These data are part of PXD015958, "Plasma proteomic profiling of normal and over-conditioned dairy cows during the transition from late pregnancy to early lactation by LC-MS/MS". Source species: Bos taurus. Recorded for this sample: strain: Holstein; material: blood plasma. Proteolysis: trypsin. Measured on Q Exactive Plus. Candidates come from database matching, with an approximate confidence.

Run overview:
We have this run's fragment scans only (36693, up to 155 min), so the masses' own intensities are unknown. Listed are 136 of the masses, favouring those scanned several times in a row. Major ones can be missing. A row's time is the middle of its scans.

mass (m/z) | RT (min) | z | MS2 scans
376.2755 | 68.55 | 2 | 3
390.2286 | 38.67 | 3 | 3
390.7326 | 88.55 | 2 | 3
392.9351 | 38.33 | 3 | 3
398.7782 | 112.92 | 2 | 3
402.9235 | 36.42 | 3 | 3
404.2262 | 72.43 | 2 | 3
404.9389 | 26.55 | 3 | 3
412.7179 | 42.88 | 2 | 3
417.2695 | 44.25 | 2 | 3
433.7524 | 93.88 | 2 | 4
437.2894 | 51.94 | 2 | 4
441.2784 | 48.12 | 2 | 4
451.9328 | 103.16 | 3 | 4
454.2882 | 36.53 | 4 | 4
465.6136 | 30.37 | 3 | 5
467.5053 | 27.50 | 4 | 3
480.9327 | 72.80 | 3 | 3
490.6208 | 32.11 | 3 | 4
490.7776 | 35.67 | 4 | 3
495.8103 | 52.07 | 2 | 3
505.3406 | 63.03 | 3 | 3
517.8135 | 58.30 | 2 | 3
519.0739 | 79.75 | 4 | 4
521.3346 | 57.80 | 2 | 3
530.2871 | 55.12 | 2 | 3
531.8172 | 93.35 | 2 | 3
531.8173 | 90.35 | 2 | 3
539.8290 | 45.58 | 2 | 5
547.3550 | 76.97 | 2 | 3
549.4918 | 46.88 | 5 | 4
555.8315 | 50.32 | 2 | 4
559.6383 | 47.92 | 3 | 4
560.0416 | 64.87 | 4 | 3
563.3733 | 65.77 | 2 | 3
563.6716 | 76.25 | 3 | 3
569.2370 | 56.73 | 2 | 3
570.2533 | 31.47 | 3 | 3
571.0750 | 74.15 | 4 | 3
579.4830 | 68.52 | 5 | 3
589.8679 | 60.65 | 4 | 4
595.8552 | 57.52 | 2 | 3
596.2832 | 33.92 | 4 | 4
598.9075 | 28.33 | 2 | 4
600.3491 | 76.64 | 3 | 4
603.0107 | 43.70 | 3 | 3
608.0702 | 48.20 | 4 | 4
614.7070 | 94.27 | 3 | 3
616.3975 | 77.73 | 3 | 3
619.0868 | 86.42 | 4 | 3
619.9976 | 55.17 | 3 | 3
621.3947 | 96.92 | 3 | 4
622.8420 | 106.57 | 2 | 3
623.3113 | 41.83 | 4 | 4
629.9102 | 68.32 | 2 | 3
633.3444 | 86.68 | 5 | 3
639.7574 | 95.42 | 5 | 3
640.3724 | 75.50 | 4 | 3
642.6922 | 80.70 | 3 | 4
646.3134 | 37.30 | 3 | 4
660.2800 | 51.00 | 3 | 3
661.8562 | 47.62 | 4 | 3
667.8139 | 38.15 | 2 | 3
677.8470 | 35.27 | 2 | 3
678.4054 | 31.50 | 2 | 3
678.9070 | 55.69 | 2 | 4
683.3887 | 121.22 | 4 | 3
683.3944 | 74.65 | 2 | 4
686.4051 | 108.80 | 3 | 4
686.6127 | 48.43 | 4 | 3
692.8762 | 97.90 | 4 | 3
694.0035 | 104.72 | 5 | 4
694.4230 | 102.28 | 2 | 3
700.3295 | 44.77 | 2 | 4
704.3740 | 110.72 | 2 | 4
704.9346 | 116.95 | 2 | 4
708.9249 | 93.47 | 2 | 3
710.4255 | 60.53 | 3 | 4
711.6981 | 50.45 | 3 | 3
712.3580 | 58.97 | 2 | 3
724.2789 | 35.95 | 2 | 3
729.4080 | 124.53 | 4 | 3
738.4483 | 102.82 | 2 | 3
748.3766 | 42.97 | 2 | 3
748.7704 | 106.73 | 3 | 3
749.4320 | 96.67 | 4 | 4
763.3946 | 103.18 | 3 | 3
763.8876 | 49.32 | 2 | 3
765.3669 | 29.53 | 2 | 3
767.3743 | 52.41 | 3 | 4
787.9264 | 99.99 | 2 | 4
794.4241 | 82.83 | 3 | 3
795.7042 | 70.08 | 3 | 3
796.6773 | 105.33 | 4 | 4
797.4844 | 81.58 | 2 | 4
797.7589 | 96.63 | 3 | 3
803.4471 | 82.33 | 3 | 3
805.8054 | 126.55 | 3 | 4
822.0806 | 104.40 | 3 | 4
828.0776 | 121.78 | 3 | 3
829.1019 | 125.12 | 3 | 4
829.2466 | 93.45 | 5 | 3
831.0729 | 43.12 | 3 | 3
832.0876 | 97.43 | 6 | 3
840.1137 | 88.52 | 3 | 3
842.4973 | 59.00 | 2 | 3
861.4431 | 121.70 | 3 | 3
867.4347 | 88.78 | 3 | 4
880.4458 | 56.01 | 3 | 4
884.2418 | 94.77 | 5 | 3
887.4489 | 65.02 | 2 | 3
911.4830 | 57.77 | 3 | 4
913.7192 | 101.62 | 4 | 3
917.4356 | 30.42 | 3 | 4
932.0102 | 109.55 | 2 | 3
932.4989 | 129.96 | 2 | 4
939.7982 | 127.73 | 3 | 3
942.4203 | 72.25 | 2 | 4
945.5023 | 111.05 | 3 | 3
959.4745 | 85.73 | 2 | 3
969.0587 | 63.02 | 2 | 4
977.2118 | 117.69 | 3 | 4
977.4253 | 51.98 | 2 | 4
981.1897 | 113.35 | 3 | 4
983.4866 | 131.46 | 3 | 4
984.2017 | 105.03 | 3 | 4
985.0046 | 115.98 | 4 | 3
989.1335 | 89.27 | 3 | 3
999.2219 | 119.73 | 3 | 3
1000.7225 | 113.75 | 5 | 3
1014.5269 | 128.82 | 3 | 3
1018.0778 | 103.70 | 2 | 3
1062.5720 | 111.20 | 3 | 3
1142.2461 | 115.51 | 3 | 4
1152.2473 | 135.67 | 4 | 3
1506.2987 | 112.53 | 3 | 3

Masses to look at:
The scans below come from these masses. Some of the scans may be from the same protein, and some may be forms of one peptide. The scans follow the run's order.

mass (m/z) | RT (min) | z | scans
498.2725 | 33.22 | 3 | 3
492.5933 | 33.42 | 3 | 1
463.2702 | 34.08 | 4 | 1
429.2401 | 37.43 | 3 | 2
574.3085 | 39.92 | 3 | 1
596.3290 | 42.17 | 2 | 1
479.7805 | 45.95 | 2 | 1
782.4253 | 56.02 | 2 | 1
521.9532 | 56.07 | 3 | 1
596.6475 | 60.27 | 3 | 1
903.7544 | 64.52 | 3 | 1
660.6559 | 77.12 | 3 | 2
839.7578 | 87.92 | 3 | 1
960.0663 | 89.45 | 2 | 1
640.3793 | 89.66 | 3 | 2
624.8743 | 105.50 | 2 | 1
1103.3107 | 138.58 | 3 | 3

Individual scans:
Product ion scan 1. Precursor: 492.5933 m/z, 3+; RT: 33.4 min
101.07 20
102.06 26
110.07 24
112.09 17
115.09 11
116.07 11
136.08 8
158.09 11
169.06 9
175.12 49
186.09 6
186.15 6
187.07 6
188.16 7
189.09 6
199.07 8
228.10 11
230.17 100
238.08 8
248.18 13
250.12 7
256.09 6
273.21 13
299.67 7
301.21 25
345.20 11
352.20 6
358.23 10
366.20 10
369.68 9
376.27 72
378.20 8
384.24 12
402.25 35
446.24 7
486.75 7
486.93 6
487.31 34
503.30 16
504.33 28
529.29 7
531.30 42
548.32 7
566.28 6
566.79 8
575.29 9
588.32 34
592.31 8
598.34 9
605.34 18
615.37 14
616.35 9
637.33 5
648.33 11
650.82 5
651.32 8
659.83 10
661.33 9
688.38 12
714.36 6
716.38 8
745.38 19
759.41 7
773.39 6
Matched peaks: nothing assigned
Candidates: no reliable match

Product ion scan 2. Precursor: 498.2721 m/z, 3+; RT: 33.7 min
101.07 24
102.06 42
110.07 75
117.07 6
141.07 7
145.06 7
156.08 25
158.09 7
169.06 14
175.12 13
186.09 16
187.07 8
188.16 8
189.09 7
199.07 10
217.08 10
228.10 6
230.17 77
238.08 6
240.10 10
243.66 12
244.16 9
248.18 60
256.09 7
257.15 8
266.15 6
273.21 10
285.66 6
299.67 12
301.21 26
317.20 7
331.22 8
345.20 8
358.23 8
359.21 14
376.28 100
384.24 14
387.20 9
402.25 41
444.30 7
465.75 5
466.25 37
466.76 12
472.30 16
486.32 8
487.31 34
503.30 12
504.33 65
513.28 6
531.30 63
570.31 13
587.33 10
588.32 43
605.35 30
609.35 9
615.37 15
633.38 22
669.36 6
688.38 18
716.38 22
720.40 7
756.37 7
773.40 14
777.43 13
Matched peaks: 376.28 y1 +K[TMT6plex] | 504.33 y2 +Q | 633.38 y3 +E | 720.40 y4 +S | 777.43 y5 +G | 301.21 b1 +[TMT6plex]-A | 402.25 b2 +T | 531.30 b3 +E | 588.32 b4 +G | 716.38 b5 +Q | 773.40 b6 +G | 486.32 y2-H2O | 487.31 y2-NH3 | 244.16 y2-NH3(2+) | 615.37 y3-H2O | 384.24 b2-H2O | 513.28 b3-H2O | 570.31 b4-H2O | 756.37 b6-NH3 | 273.21 a1 | 503.30 a3 | 688.38 a5 | 117.07 int. GS-CO | 145.06 int. GS | 158.09 int. GQ-CO | 169.06 int. EG-H2O | 186.09 int. GQ | 187.07 int. EG | 189.09 int. SE-CO | 199.07 int. SE-H2O | 217.08 int. SE | 101.07 imm. Q | 102.06 imm. E | 230.17 tag ion
Candidates:
* [TMT6plex]-ATEGQGSEQK[TMT6plex] 99%

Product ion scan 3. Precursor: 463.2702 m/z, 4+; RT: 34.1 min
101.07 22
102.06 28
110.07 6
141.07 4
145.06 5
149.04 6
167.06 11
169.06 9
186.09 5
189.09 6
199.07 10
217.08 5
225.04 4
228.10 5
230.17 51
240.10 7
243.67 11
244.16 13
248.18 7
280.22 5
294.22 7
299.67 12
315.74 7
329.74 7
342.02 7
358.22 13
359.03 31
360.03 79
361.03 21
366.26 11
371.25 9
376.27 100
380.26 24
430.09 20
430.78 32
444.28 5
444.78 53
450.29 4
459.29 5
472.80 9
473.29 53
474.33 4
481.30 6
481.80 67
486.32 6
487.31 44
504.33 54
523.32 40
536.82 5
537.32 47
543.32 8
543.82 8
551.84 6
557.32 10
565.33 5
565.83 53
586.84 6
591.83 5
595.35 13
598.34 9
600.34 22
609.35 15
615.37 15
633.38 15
Compared with scan 2, the neutral mass is about 357.26 Da heavier. Shared peaks include that scan's y1, y2 and y3.
Matched peaks: 376.27 y1 +K[TMT6plex] | 504.33 y2 +Q | 633.38 y3 +E | 294.22 b1(2+) +[TMT6plex]-K[TMT6plex] | 329.74 b2(2+) +A | 380.26 b3(2+) +T | 444.78 b4(2+) +E | 473.29 b5(2+) +G | 537.32 b6(2+) +Q | 565.83 b7(2+) +G | 609.35 b8(2+) +S | 486.32 y2-H2O | 487.31 y2-NH3 | 244.16 y2-NH3(2+) | 615.37 y3-H2O | 371.25 b3-H2O(2+) | 557.32 b7-NH3(2+) | 600.34 b8-H2O(2+) | 145.06 int. GS | 186.09 int. GQ | 189.09 int. SE-CO | 199.07 int. SE-H2O | 217.08 int. SE | 101.07 imm. Q | 102.06 imm. E | 230.17 tag ion
Candidates:
* [TMT6plex]-K[TMT6plex]ATEGQGSEQK[TMT6plex] 99%

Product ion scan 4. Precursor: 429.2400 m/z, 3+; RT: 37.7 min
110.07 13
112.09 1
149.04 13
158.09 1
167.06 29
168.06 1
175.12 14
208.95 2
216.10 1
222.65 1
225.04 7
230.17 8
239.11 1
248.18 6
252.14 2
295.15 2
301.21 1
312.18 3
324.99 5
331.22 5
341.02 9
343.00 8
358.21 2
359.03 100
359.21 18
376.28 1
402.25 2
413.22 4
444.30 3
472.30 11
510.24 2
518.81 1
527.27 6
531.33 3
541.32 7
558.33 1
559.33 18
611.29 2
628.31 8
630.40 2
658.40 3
Matched peaks: 175.12 y1 +R | 312.18 y2 +H | 413.22 y3 +T | 527.27 y4 +N | 628.31 y5 +T | 359.21 b1 +[TMT6plex]-E | 472.30 b2 +I | 559.33 b3 +S | 658.40 b4 +V | 158.09 y1-NH3 | 295.15 y2-NH3 | 510.24 y4-NH3 | 611.29 y5-NH3 | 541.32 b3-H2O | 331.22 a1 | 444.30 a2 | 531.33 a3 | 630.40 a4 | 110.07 imm. H | 112.09 imm. R-NH3 | 230.17 tag ion
Candidates:
* [TMT6plex]-EISVTNTHR 99%

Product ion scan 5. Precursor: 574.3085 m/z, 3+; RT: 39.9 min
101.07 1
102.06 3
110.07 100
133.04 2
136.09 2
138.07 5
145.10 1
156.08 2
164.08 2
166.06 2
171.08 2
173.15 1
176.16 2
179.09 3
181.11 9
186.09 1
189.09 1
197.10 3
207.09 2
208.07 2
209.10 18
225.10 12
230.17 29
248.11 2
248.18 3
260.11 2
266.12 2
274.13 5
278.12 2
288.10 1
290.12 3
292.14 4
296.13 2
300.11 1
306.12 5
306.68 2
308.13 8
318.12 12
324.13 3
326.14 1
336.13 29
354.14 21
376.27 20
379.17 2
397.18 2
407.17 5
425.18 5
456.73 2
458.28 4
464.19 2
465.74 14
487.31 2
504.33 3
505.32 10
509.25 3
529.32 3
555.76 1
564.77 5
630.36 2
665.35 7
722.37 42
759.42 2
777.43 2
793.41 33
Matched peaks: 376.27 y1 +K[TMT6plex] | 504.33 y2 +Q | 777.43 y5 +GSE | 458.28 b1 +[TMT6plex]-K[Succinyl] | 529.32 b2 +A | 630.36 b3 +T | 759.42 b4 +E | 487.31 y2-NH3 | 306.68 b3-H2O(2+) | 101.07 imm. Q | 102.06 imm. E | 230.17 tag ion
Candidates:
* [TMT6plex]-K[Succinyl]ATEGQGSEQK[TMT6plex] 40%
* another sequence or form 60%

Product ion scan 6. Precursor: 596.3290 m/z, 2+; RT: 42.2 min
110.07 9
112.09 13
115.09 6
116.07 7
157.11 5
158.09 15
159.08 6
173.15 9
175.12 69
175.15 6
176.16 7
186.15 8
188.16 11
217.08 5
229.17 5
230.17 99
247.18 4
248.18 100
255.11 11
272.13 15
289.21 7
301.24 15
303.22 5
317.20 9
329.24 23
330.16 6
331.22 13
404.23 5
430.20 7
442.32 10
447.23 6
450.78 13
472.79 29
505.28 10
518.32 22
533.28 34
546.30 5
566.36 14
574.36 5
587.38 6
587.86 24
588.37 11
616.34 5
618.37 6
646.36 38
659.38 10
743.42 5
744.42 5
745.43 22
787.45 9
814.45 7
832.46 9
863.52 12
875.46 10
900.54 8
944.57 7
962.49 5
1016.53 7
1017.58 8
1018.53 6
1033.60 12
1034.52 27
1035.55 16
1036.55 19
Matched peaks: 175.12 y1 +R | 447.23 y4 +SAN | 546.30 y5 +V | 659.38 y6 +L | 875.46 y8 +SE | 317.20 b1 +[TMT6plex]-S | 404.23 b2 +S | 533.28 b3 +E | 646.36 b4 +L | 745.43 b5 +V | 832.46 b6 +S | 157.11 y1-H2O | 158.09 y1-NH3 | 272.13 y2-NH3 | 430.20 y4-NH3 | 814.45 b6-H2O | 289.21 a1 | 505.28 a3 | 618.37 a4 | 330.16 int. SEL | 112.09 imm. R-NH3 | 230.17 tag ion
Candidates:
* [TMT6plex]-SSELVSANR 99%

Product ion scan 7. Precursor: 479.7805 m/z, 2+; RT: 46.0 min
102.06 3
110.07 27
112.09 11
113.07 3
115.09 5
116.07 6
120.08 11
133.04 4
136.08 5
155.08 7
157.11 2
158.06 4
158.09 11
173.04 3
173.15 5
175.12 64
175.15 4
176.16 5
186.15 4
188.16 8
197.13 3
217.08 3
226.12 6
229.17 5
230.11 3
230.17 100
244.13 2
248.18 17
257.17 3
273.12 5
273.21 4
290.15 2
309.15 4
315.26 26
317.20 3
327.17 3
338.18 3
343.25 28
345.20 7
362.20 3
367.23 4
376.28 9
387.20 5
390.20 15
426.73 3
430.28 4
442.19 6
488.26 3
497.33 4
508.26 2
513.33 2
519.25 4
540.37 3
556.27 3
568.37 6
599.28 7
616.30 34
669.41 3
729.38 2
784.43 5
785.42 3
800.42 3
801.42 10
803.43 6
Matched peaks: 175.12 y1 +R | 290.15 y2 +N[Deamidated] | 519.25 y5 +GAT | 616.30 y6 +P | 343.25 b1 +[TMT6plex]-I | 497.33 b3 +PG | 568.37 b4 +A | 669.41 b5 +T | 784.43 b6 +N[Deamidated] | 157.11 y1-H2O | 158.09 y1-NH3 | 273.12 y2-NH3 | 599.28 y6-NH3 | 315.26 a1 | 540.37 a4 | 226.12 int. PGA | 230.11 int. GAT | 327.17 int. PGAT | 442.19 int. PGATN[Deamidated] | 112.09 imm. R-NH3 | 230.17 tag ion
Candidates:
* [TMT6plex]-IPGATN[Deamidated]R 99%

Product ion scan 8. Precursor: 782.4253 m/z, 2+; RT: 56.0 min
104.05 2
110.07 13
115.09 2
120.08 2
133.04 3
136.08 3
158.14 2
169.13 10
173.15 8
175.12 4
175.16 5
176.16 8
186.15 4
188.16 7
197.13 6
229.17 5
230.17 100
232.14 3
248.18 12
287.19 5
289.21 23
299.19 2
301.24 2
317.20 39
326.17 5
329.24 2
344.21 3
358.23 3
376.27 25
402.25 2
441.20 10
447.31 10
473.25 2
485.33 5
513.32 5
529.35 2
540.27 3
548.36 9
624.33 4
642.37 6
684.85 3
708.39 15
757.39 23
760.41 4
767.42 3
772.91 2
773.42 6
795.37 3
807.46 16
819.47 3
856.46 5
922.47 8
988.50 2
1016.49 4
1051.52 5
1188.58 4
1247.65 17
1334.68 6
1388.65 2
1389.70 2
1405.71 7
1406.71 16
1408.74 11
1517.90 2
Matched peaks: 376.27 y1 +K[TMT6plex] | 447.31 y2 +A | 548.36 y3 +T | 708.39 y4 +C[Carbamidomethyl] | 807.46 y5 +V | 922.47 y6 +D | 1051.52 y7 +E | 1247.65 y9 +PV | 624.33 y9(2+) | 317.20 b1 +[TMT6plex]-S | 513.32 b3 +PV | 642.37 b4 +E | 757.39 b5 +D | 856.46 b6 +V | 1016.49 b7 +C[Carbamidomethyl] | 1188.58 b9 +TA | 289.21 a1 | 485.33 a3 | 988.50 a7 | 773.42 p-H2O(2+) | 169.13 int. PV-CO | 197.13 int. PV | 326.17 int. PVE | 441.20 int. PVED | 540.27 int. PVEDV | 133.04 imm. C(cam) | 230.17 tag ion
Candidates:
* [TMT6plex]-SPVEDVC[Carbamidomethyl]TAK[TMT6plex] 99%

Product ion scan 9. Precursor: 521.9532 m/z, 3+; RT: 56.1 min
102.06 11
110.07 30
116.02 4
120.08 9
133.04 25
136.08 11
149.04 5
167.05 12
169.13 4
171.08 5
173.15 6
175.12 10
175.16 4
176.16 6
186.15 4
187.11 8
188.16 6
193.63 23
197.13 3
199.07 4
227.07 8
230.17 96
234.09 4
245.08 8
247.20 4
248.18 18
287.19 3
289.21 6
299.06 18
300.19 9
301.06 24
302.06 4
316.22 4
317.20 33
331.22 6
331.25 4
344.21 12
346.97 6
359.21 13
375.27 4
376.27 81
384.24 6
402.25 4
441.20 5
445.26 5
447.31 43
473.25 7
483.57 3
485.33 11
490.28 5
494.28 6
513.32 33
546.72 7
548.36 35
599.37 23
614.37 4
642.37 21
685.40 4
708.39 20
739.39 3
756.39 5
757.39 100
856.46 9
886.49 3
The same neutral mass as scan 8, in a different charge state and at about the same time. The peaks in common include scan 8's b3, b4, b5, b6, y1, y2, y3 and y4.
Matched peaks: 376.27 y1 +K[TMT6plex] | 447.31 y2 +A | 548.36 y3 +T | 708.39 y4 +C[Carbamidomethyl] | 317.20 b1 +[TMT6plex]-S | 513.32 b3 +PV | 642.37 b4 +E | 757.39 b5 +D | 856.46 b6 +V | 739.39 b5-H2O | 289.21 a1 | 485.33 a3 | 614.37 a4 | 169.13 int. PV-CO | 197.13 int. PV | 227.07 int. ED-H2O | 245.08 int. ED | 441.20 int. PVED | 102.06 imm. E | 133.04 imm. C(cam) | 230.17 tag ion
Candidates:
* [TMT6plex]-SPVEDVC[Carbamidomethyl]TAK[TMT6plex] 99%

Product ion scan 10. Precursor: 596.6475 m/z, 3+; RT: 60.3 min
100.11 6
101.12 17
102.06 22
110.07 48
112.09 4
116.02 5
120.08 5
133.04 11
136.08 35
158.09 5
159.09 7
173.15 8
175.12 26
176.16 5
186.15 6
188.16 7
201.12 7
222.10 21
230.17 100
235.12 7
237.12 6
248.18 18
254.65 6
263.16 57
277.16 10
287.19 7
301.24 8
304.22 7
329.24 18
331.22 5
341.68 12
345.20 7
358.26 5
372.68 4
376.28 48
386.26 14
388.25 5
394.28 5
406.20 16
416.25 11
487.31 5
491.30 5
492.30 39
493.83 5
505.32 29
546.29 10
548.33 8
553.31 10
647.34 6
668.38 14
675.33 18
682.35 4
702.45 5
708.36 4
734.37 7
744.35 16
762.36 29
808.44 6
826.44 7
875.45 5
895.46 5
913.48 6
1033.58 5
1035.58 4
Matched peaks: 376.28 y1 +K[TMT6plex] | 505.32 y2 +E | 668.38 y3 +Y | 826.44 y5 +GT | 913.48 y6 +S | 287.19 b1 +[TMT6plex]-G | 386.26 b2 +V | 546.29 b3 +C[Carbamidomethyl] | 675.33 b4 +E | 762.36 b5 +S | 875.45 b6 +I | 487.31 y2-H2O | 808.44 y5-H2O | 744.35 b5-H2O | 358.26 a2 | 647.34 a4 | 734.37 a5 | 102.06 imm. E | 133.04 imm. C(cam) | 136.08 imm. Y | 230.17 tag ion
Candidates:
* [TMT6plex]-GVC[Carbamidomethyl]ESISGTYEK[TMT6plex] 99%

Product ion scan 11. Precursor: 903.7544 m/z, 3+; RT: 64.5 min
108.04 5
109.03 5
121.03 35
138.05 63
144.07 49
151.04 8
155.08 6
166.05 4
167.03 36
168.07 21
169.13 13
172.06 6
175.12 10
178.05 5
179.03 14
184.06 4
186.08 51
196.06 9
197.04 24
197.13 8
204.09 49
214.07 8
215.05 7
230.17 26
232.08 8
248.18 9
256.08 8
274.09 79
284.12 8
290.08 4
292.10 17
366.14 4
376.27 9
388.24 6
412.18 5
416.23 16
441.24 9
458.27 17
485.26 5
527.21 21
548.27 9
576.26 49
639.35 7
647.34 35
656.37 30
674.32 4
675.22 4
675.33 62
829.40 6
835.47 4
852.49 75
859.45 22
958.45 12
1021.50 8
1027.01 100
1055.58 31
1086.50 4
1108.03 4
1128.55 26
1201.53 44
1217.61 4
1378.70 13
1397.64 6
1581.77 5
Matched peaks: 175.12 y1 +R | 458.27 y4 +PVS | 656.37 y6 +PT | 852.49 y8 +PV | 1378.70 y13 | 416.23 b2 +[TMT6plex]-GE | 576.26 b3 +C[Carbamidomethyl] | 675.33 b4 +V | 829.40 b6 +PG | 958.45 b7 +E | 1086.50 b8 +Q | 1201.53 b9 +D | 441.24 y4-NH3 | 639.35 y6-NH3 | 835.47 y8-NH3 | 388.24 a2 | 548.27 a3 | 647.34 a4 | 138.05 HexNAc fragment oxonium | 144.07 HexNAc fragment oxonium | 168.07 HexNAc-2H2O oxonium | 186.08 HexNAc-H2O oxonium | 204.09 HexNAc oxonium | 274.09 NeuAc-H2O oxonium | 292.10 NeuAc oxonium | 366.14 HexHexNAc oxonium | 1027.01 Y0(2+) | 1128.55 Y1(2+) | 155.08 int. PG | 169.13 int. VP-CO | 197.13 int. VP | 284.12 int. PGE | 412.18 int. PGEQ | 527.21 int. PGEQD | 230.17 tag ion
Candidates:
* [TMT6plex]-GEC[Carbamidomethyl]VPGEQDPVPTPVSR + O-linked sugar of composition HexNAc1Hex1NeuAc1 (+656.228 Da) (site open) 90%

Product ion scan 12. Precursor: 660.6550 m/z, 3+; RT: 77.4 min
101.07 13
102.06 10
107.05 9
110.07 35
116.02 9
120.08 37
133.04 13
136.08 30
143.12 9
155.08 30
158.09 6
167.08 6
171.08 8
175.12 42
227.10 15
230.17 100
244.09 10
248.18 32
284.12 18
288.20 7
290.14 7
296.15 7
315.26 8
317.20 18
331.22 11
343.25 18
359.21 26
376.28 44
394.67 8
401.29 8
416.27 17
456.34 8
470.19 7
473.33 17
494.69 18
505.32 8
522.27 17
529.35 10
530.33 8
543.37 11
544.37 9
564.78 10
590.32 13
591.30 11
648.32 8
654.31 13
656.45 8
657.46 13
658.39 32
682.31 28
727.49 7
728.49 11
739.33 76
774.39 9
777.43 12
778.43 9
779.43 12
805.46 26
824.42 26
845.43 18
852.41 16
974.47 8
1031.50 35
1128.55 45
Matched peaks: 175.12 y1 +R | 288.20 y2 +L | 401.29 y3 +L | 530.33 y4 +E | 774.39 y6 +DE | 845.43 y7 +A | 974.47 y8 +E | 1031.50 y9 +G | 1128.55 y10 +P | 564.78 y10(2+) | 359.21 b1 +[TMT6plex]-E | 522.27 b2 +Y | 682.31 b3 +C[Carbamidomethyl] | 739.33 b4 +G | 852.41 b5 +I | 158.09 y1-NH3 | 331.22 a1 | 654.31 a3 | 824.42 a5 | 284.12 int. PGE | 470.19 int. PGEAD | 102.06 imm. E | 133.04 imm. C(cam) | 136.08 imm. Y | 230.17 tag ion
Candidates:
* [TMT6plex]-EYC[Carbamidomethyl]GIPGEADEELLR 99%

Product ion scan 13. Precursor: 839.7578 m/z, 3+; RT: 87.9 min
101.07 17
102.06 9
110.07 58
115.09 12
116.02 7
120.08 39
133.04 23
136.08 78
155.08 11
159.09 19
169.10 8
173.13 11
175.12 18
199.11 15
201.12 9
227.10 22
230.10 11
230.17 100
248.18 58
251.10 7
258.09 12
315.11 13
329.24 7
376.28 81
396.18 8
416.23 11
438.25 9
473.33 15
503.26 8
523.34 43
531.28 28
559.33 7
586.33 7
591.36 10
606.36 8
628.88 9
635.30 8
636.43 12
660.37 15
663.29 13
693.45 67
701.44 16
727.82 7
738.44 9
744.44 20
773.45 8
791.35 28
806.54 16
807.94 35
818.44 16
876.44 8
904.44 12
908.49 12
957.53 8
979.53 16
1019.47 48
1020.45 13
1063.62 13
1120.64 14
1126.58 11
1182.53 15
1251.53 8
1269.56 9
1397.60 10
Matched peaks: 376.28 y1 +K[TMT6plex] | 523.34 y2 +F | 636.43 y3 +L | 693.45 y4 +G | 806.54 y5 +L | 1063.62 y7 +PC[Carbamidomethyl] | 1120.64 y8 +G | 416.23 b2 +[TMT6plex]-AD | 503.26 b3 +S | 663.29 b4 +C[Carbamidomethyl] | 791.35 b5 +Q | 904.44 b6 +L | 1019.47 b7 +D | 1182.53 b8 +Y | 1269.56 b9 +S | 635.30 a4 | 876.44 a6 | 155.08 int. GP | 230.10 int. PC[Carbamidomethyl]-CO | 251.10 int. YS | 258.09 int. PC[Carbamidomethyl] | 315.11 int. GPC[Carbamidomethyl] | 101.07 imm. Q | 120.08 imm. F | 133.04 imm. C(cam) | 136.08 imm. Y | 230.17 tag ion
Candidates:
* [TMT6plex]-ADSC[Carbamidomethyl]QLDYSQGPC[Carbamidomethyl]LGLFK[TMT6plex] 99%

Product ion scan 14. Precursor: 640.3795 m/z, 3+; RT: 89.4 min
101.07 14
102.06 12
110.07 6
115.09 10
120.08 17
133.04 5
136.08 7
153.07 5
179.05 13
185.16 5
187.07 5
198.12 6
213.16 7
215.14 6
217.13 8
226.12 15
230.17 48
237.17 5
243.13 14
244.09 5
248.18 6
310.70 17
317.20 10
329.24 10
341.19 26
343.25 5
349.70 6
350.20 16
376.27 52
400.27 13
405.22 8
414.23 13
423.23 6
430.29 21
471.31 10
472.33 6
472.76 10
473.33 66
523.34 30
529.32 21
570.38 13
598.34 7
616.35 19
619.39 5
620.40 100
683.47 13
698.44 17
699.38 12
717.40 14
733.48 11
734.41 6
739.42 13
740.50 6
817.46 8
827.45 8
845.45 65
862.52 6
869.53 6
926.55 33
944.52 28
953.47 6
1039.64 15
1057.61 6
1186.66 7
Matched peaks: 376.27 y1 +K[TMT6plex] | 523.34 y2 +F | 620.40 y3 +P | 310.70 y3(2+) | 733.48 y4 +L | 862.52 y5 +E | 329.24 b1 +[TMT6plex]-V | 400.27 b2 +A | 529.32 b3 +E | 616.35 b4 +S | 717.40 b5 +T | 845.45 b6 +Q | 944.52 b7 +V | 1057.61 b8 +L | 1186.66 b9 +E | 598.34 b4-H2O | 699.38 b5-H2O | 827.45 b6-H2O | 817.46 a6 | 185.16 int. VL-CO | 213.16 int. VL | 215.14 int. LE-CO | 243.13 int. LE | 101.07 imm. Q | 102.06 imm. E | 120.08 imm. F | 230.17 tag ion
Candidates:
* [TMT6plex]-VAESTQVLELPFK[TMT6plex] 99%
Further peaks fit a co-eluting peptide: [TMT6plex]-LQVLGEGLLAPQPK[TMT6plex] (3+, m/z 641.07): 471.31 b2 | 473.33 y2 | 570.38 b3 | 698.44 y4 | 869.53 b6 | 926.55 b7 | 1039.64 b8

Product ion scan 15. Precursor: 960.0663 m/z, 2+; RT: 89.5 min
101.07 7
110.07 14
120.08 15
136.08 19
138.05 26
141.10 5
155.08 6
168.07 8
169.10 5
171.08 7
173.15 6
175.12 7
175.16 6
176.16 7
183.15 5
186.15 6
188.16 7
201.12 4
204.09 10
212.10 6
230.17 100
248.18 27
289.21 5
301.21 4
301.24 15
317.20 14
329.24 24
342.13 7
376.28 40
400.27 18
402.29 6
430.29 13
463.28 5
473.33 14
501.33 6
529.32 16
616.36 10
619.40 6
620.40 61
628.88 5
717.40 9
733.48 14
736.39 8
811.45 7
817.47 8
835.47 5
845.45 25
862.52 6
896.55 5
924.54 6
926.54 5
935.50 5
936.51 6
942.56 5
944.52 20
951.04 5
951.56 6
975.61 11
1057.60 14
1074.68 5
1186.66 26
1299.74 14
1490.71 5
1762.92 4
Same neutral mass as scan 14, at another charge and at about the same time. The peaks in common include scan 14's b6, b7, b8, b9, y1, y3, y4 and y5.
Matched peaks: 376.28 y1 +K[TMT6plex] | 620.40 y3 +PF | 733.48 y4 +L | 862.52 y5 +E | 975.61 y6 +L | 1074.68 y7 +V | 329.24 b1 +[TMT6plex]-V | 400.27 b2 +A | 529.32 b3 +E | 616.36 b4 +S | 717.40 b5 +T | 845.45 b6 +Q | 944.52 b7 +V | 1057.60 b8 +L | 1186.66 b9 +E | 1299.74 b10 +L | 301.24 a1 | 501.33 a3 | 817.47 a6 | 951.56 p-NH3(2+) | 101.07 imm. Q | 120.08 imm. F | 230.17 tag ion
Candidates:
* [TMT6plex]-VAESTQVLELPFK[TMT6plex] 99%

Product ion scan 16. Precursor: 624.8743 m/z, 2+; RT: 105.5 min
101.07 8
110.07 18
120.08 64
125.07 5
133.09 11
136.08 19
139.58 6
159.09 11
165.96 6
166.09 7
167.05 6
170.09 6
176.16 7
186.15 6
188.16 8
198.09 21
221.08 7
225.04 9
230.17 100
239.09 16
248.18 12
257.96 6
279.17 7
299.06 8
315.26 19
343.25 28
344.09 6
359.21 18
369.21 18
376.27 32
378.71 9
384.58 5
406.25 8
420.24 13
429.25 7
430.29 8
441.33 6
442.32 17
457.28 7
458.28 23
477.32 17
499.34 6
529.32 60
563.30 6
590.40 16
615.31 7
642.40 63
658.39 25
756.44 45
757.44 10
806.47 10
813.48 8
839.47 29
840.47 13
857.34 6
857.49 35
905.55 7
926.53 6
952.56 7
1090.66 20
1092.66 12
Matched peaks: 166.09 y1 +F | 279.17 y2 +I | 359.21 b1 +[TMT6plex]-E | 458.28 b2 +V | 529.32 b3 +A | 642.40 b4 +L | 756.44 b5 +N | 857.49 b6 +T | 839.47 b6-H2O | 840.47 b6-NH3 | 952.56 b7-H2O | 430.29 a2 | 120.08 imm. F | 230.17 tag ion
Candidates:
* [TMT6plex]-EVALNTIIF 99%

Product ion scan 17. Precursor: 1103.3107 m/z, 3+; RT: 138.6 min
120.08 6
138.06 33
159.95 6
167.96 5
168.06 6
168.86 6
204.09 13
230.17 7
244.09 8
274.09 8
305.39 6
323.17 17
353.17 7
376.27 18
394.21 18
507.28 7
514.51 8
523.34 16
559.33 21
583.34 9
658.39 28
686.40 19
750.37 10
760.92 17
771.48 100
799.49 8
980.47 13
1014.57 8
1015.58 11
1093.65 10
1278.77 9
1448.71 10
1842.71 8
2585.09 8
Matched peaks: 376.27 y1 +K[TMT6plex] | 523.34 y2 +F | 686.40 y3 +Y | 799.49 y4 +I | 1014.57 y6 +NT | 559.33 b3 +[TMT6plex]-ITD | 658.39 b4 +V | 771.48 b5 +I | 1093.65 b8 +PPQ | 244.09 int. NE | 323.17 int. PPQ | 394.21 int. PPQA | 120.08 imm. F | 230.17 tag ion | 1015.58 y6 isotope
Candidates:
* [TMT6plex]-ITDVIPPQAINEFTVLVLVNTIYFK[TMT6plex] isolated at M+2 90%

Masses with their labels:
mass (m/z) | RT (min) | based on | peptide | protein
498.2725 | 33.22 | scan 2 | [TMT6plex]-ATEGQGSEQK[TMT6plex] | SERPINC1
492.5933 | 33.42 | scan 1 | unassigned | -
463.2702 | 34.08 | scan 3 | [TMT6plex]-K[TMT6plex]ATEGQGSEQK[TMT6plex] | SERPINC1
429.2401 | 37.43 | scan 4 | [TMT6plex]-EISVTNTHR | AMBP
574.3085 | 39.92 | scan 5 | [TMT6plex]-K[Succinyl]ATEGQGSEQK[TMT6plex] (only a guess) | SERPINC1, if the peptide is right
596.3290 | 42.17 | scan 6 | [TMT6plex]-SSELVSANR | SERPINC1
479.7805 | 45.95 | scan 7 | [TMT6plex]-IPGATN[Deamidated]R | SERPINC1
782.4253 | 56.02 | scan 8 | [TMT6plex]-SPVEDVC[Carbamidomethyl]TAK[TMT6plex] | SERPINC1
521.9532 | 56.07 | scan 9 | [TMT6plex]-SPVEDVC[Carbamidomethyl]TAK[TMT6plex] | SERPINC1
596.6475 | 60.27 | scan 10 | [TMT6plex]-GVC[Carbamidomethyl]ESISGTYEK[TMT6plex] | AMBP
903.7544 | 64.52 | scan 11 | [TMT6plex]-GEC[Carbamidomethyl]VPGEQDPVPTPVSR with O-linked sugar of composition HexNAc1Hex1NeuAc1 (+656.228 Da); the site is not settled | a variant or close relative of AMBP
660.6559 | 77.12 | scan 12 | [TMT6plex]-EYC[Carbamidomethyl]GIPGEADEELLR | AMBP
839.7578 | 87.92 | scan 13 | [TMT6plex]-ADSC[Carbamidomethyl]QLDYSQGPC[Carbamidomethyl]LGLFK[TMT6plex] | AMBP
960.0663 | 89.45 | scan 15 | [TMT6plex]-VAESTQVLELPFK[TMT6plex] | SERPINC1
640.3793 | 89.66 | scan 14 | [TMT6plex]-VAESTQVLELPFK[TMT6plex] | SERPINC1
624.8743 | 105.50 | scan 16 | [TMT6plex]-EVALNTIIF | SERPINC1
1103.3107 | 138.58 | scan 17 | [TMT6plex]-ITDVIPPQAINEFTVLVLVNTIYFK[TMT6plex] isolated at M+2 | SERPINC1

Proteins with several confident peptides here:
- Scans 2, 3, 6, 7, 8, 9, 14, 15, 16 and 17: 8 peptides of Antithrombin-III (SERPINC1, P41361). These scans cover residues 35-44, 62-79, 170-178, 231-255, 296-308 and 447-455 of its 465 residues. Scan 5 may belong here too.
- Scans 4, 10, 11, 12 and 13: 5 peptides of Protein AMBP (AMBP, P00978) or of its close relatives.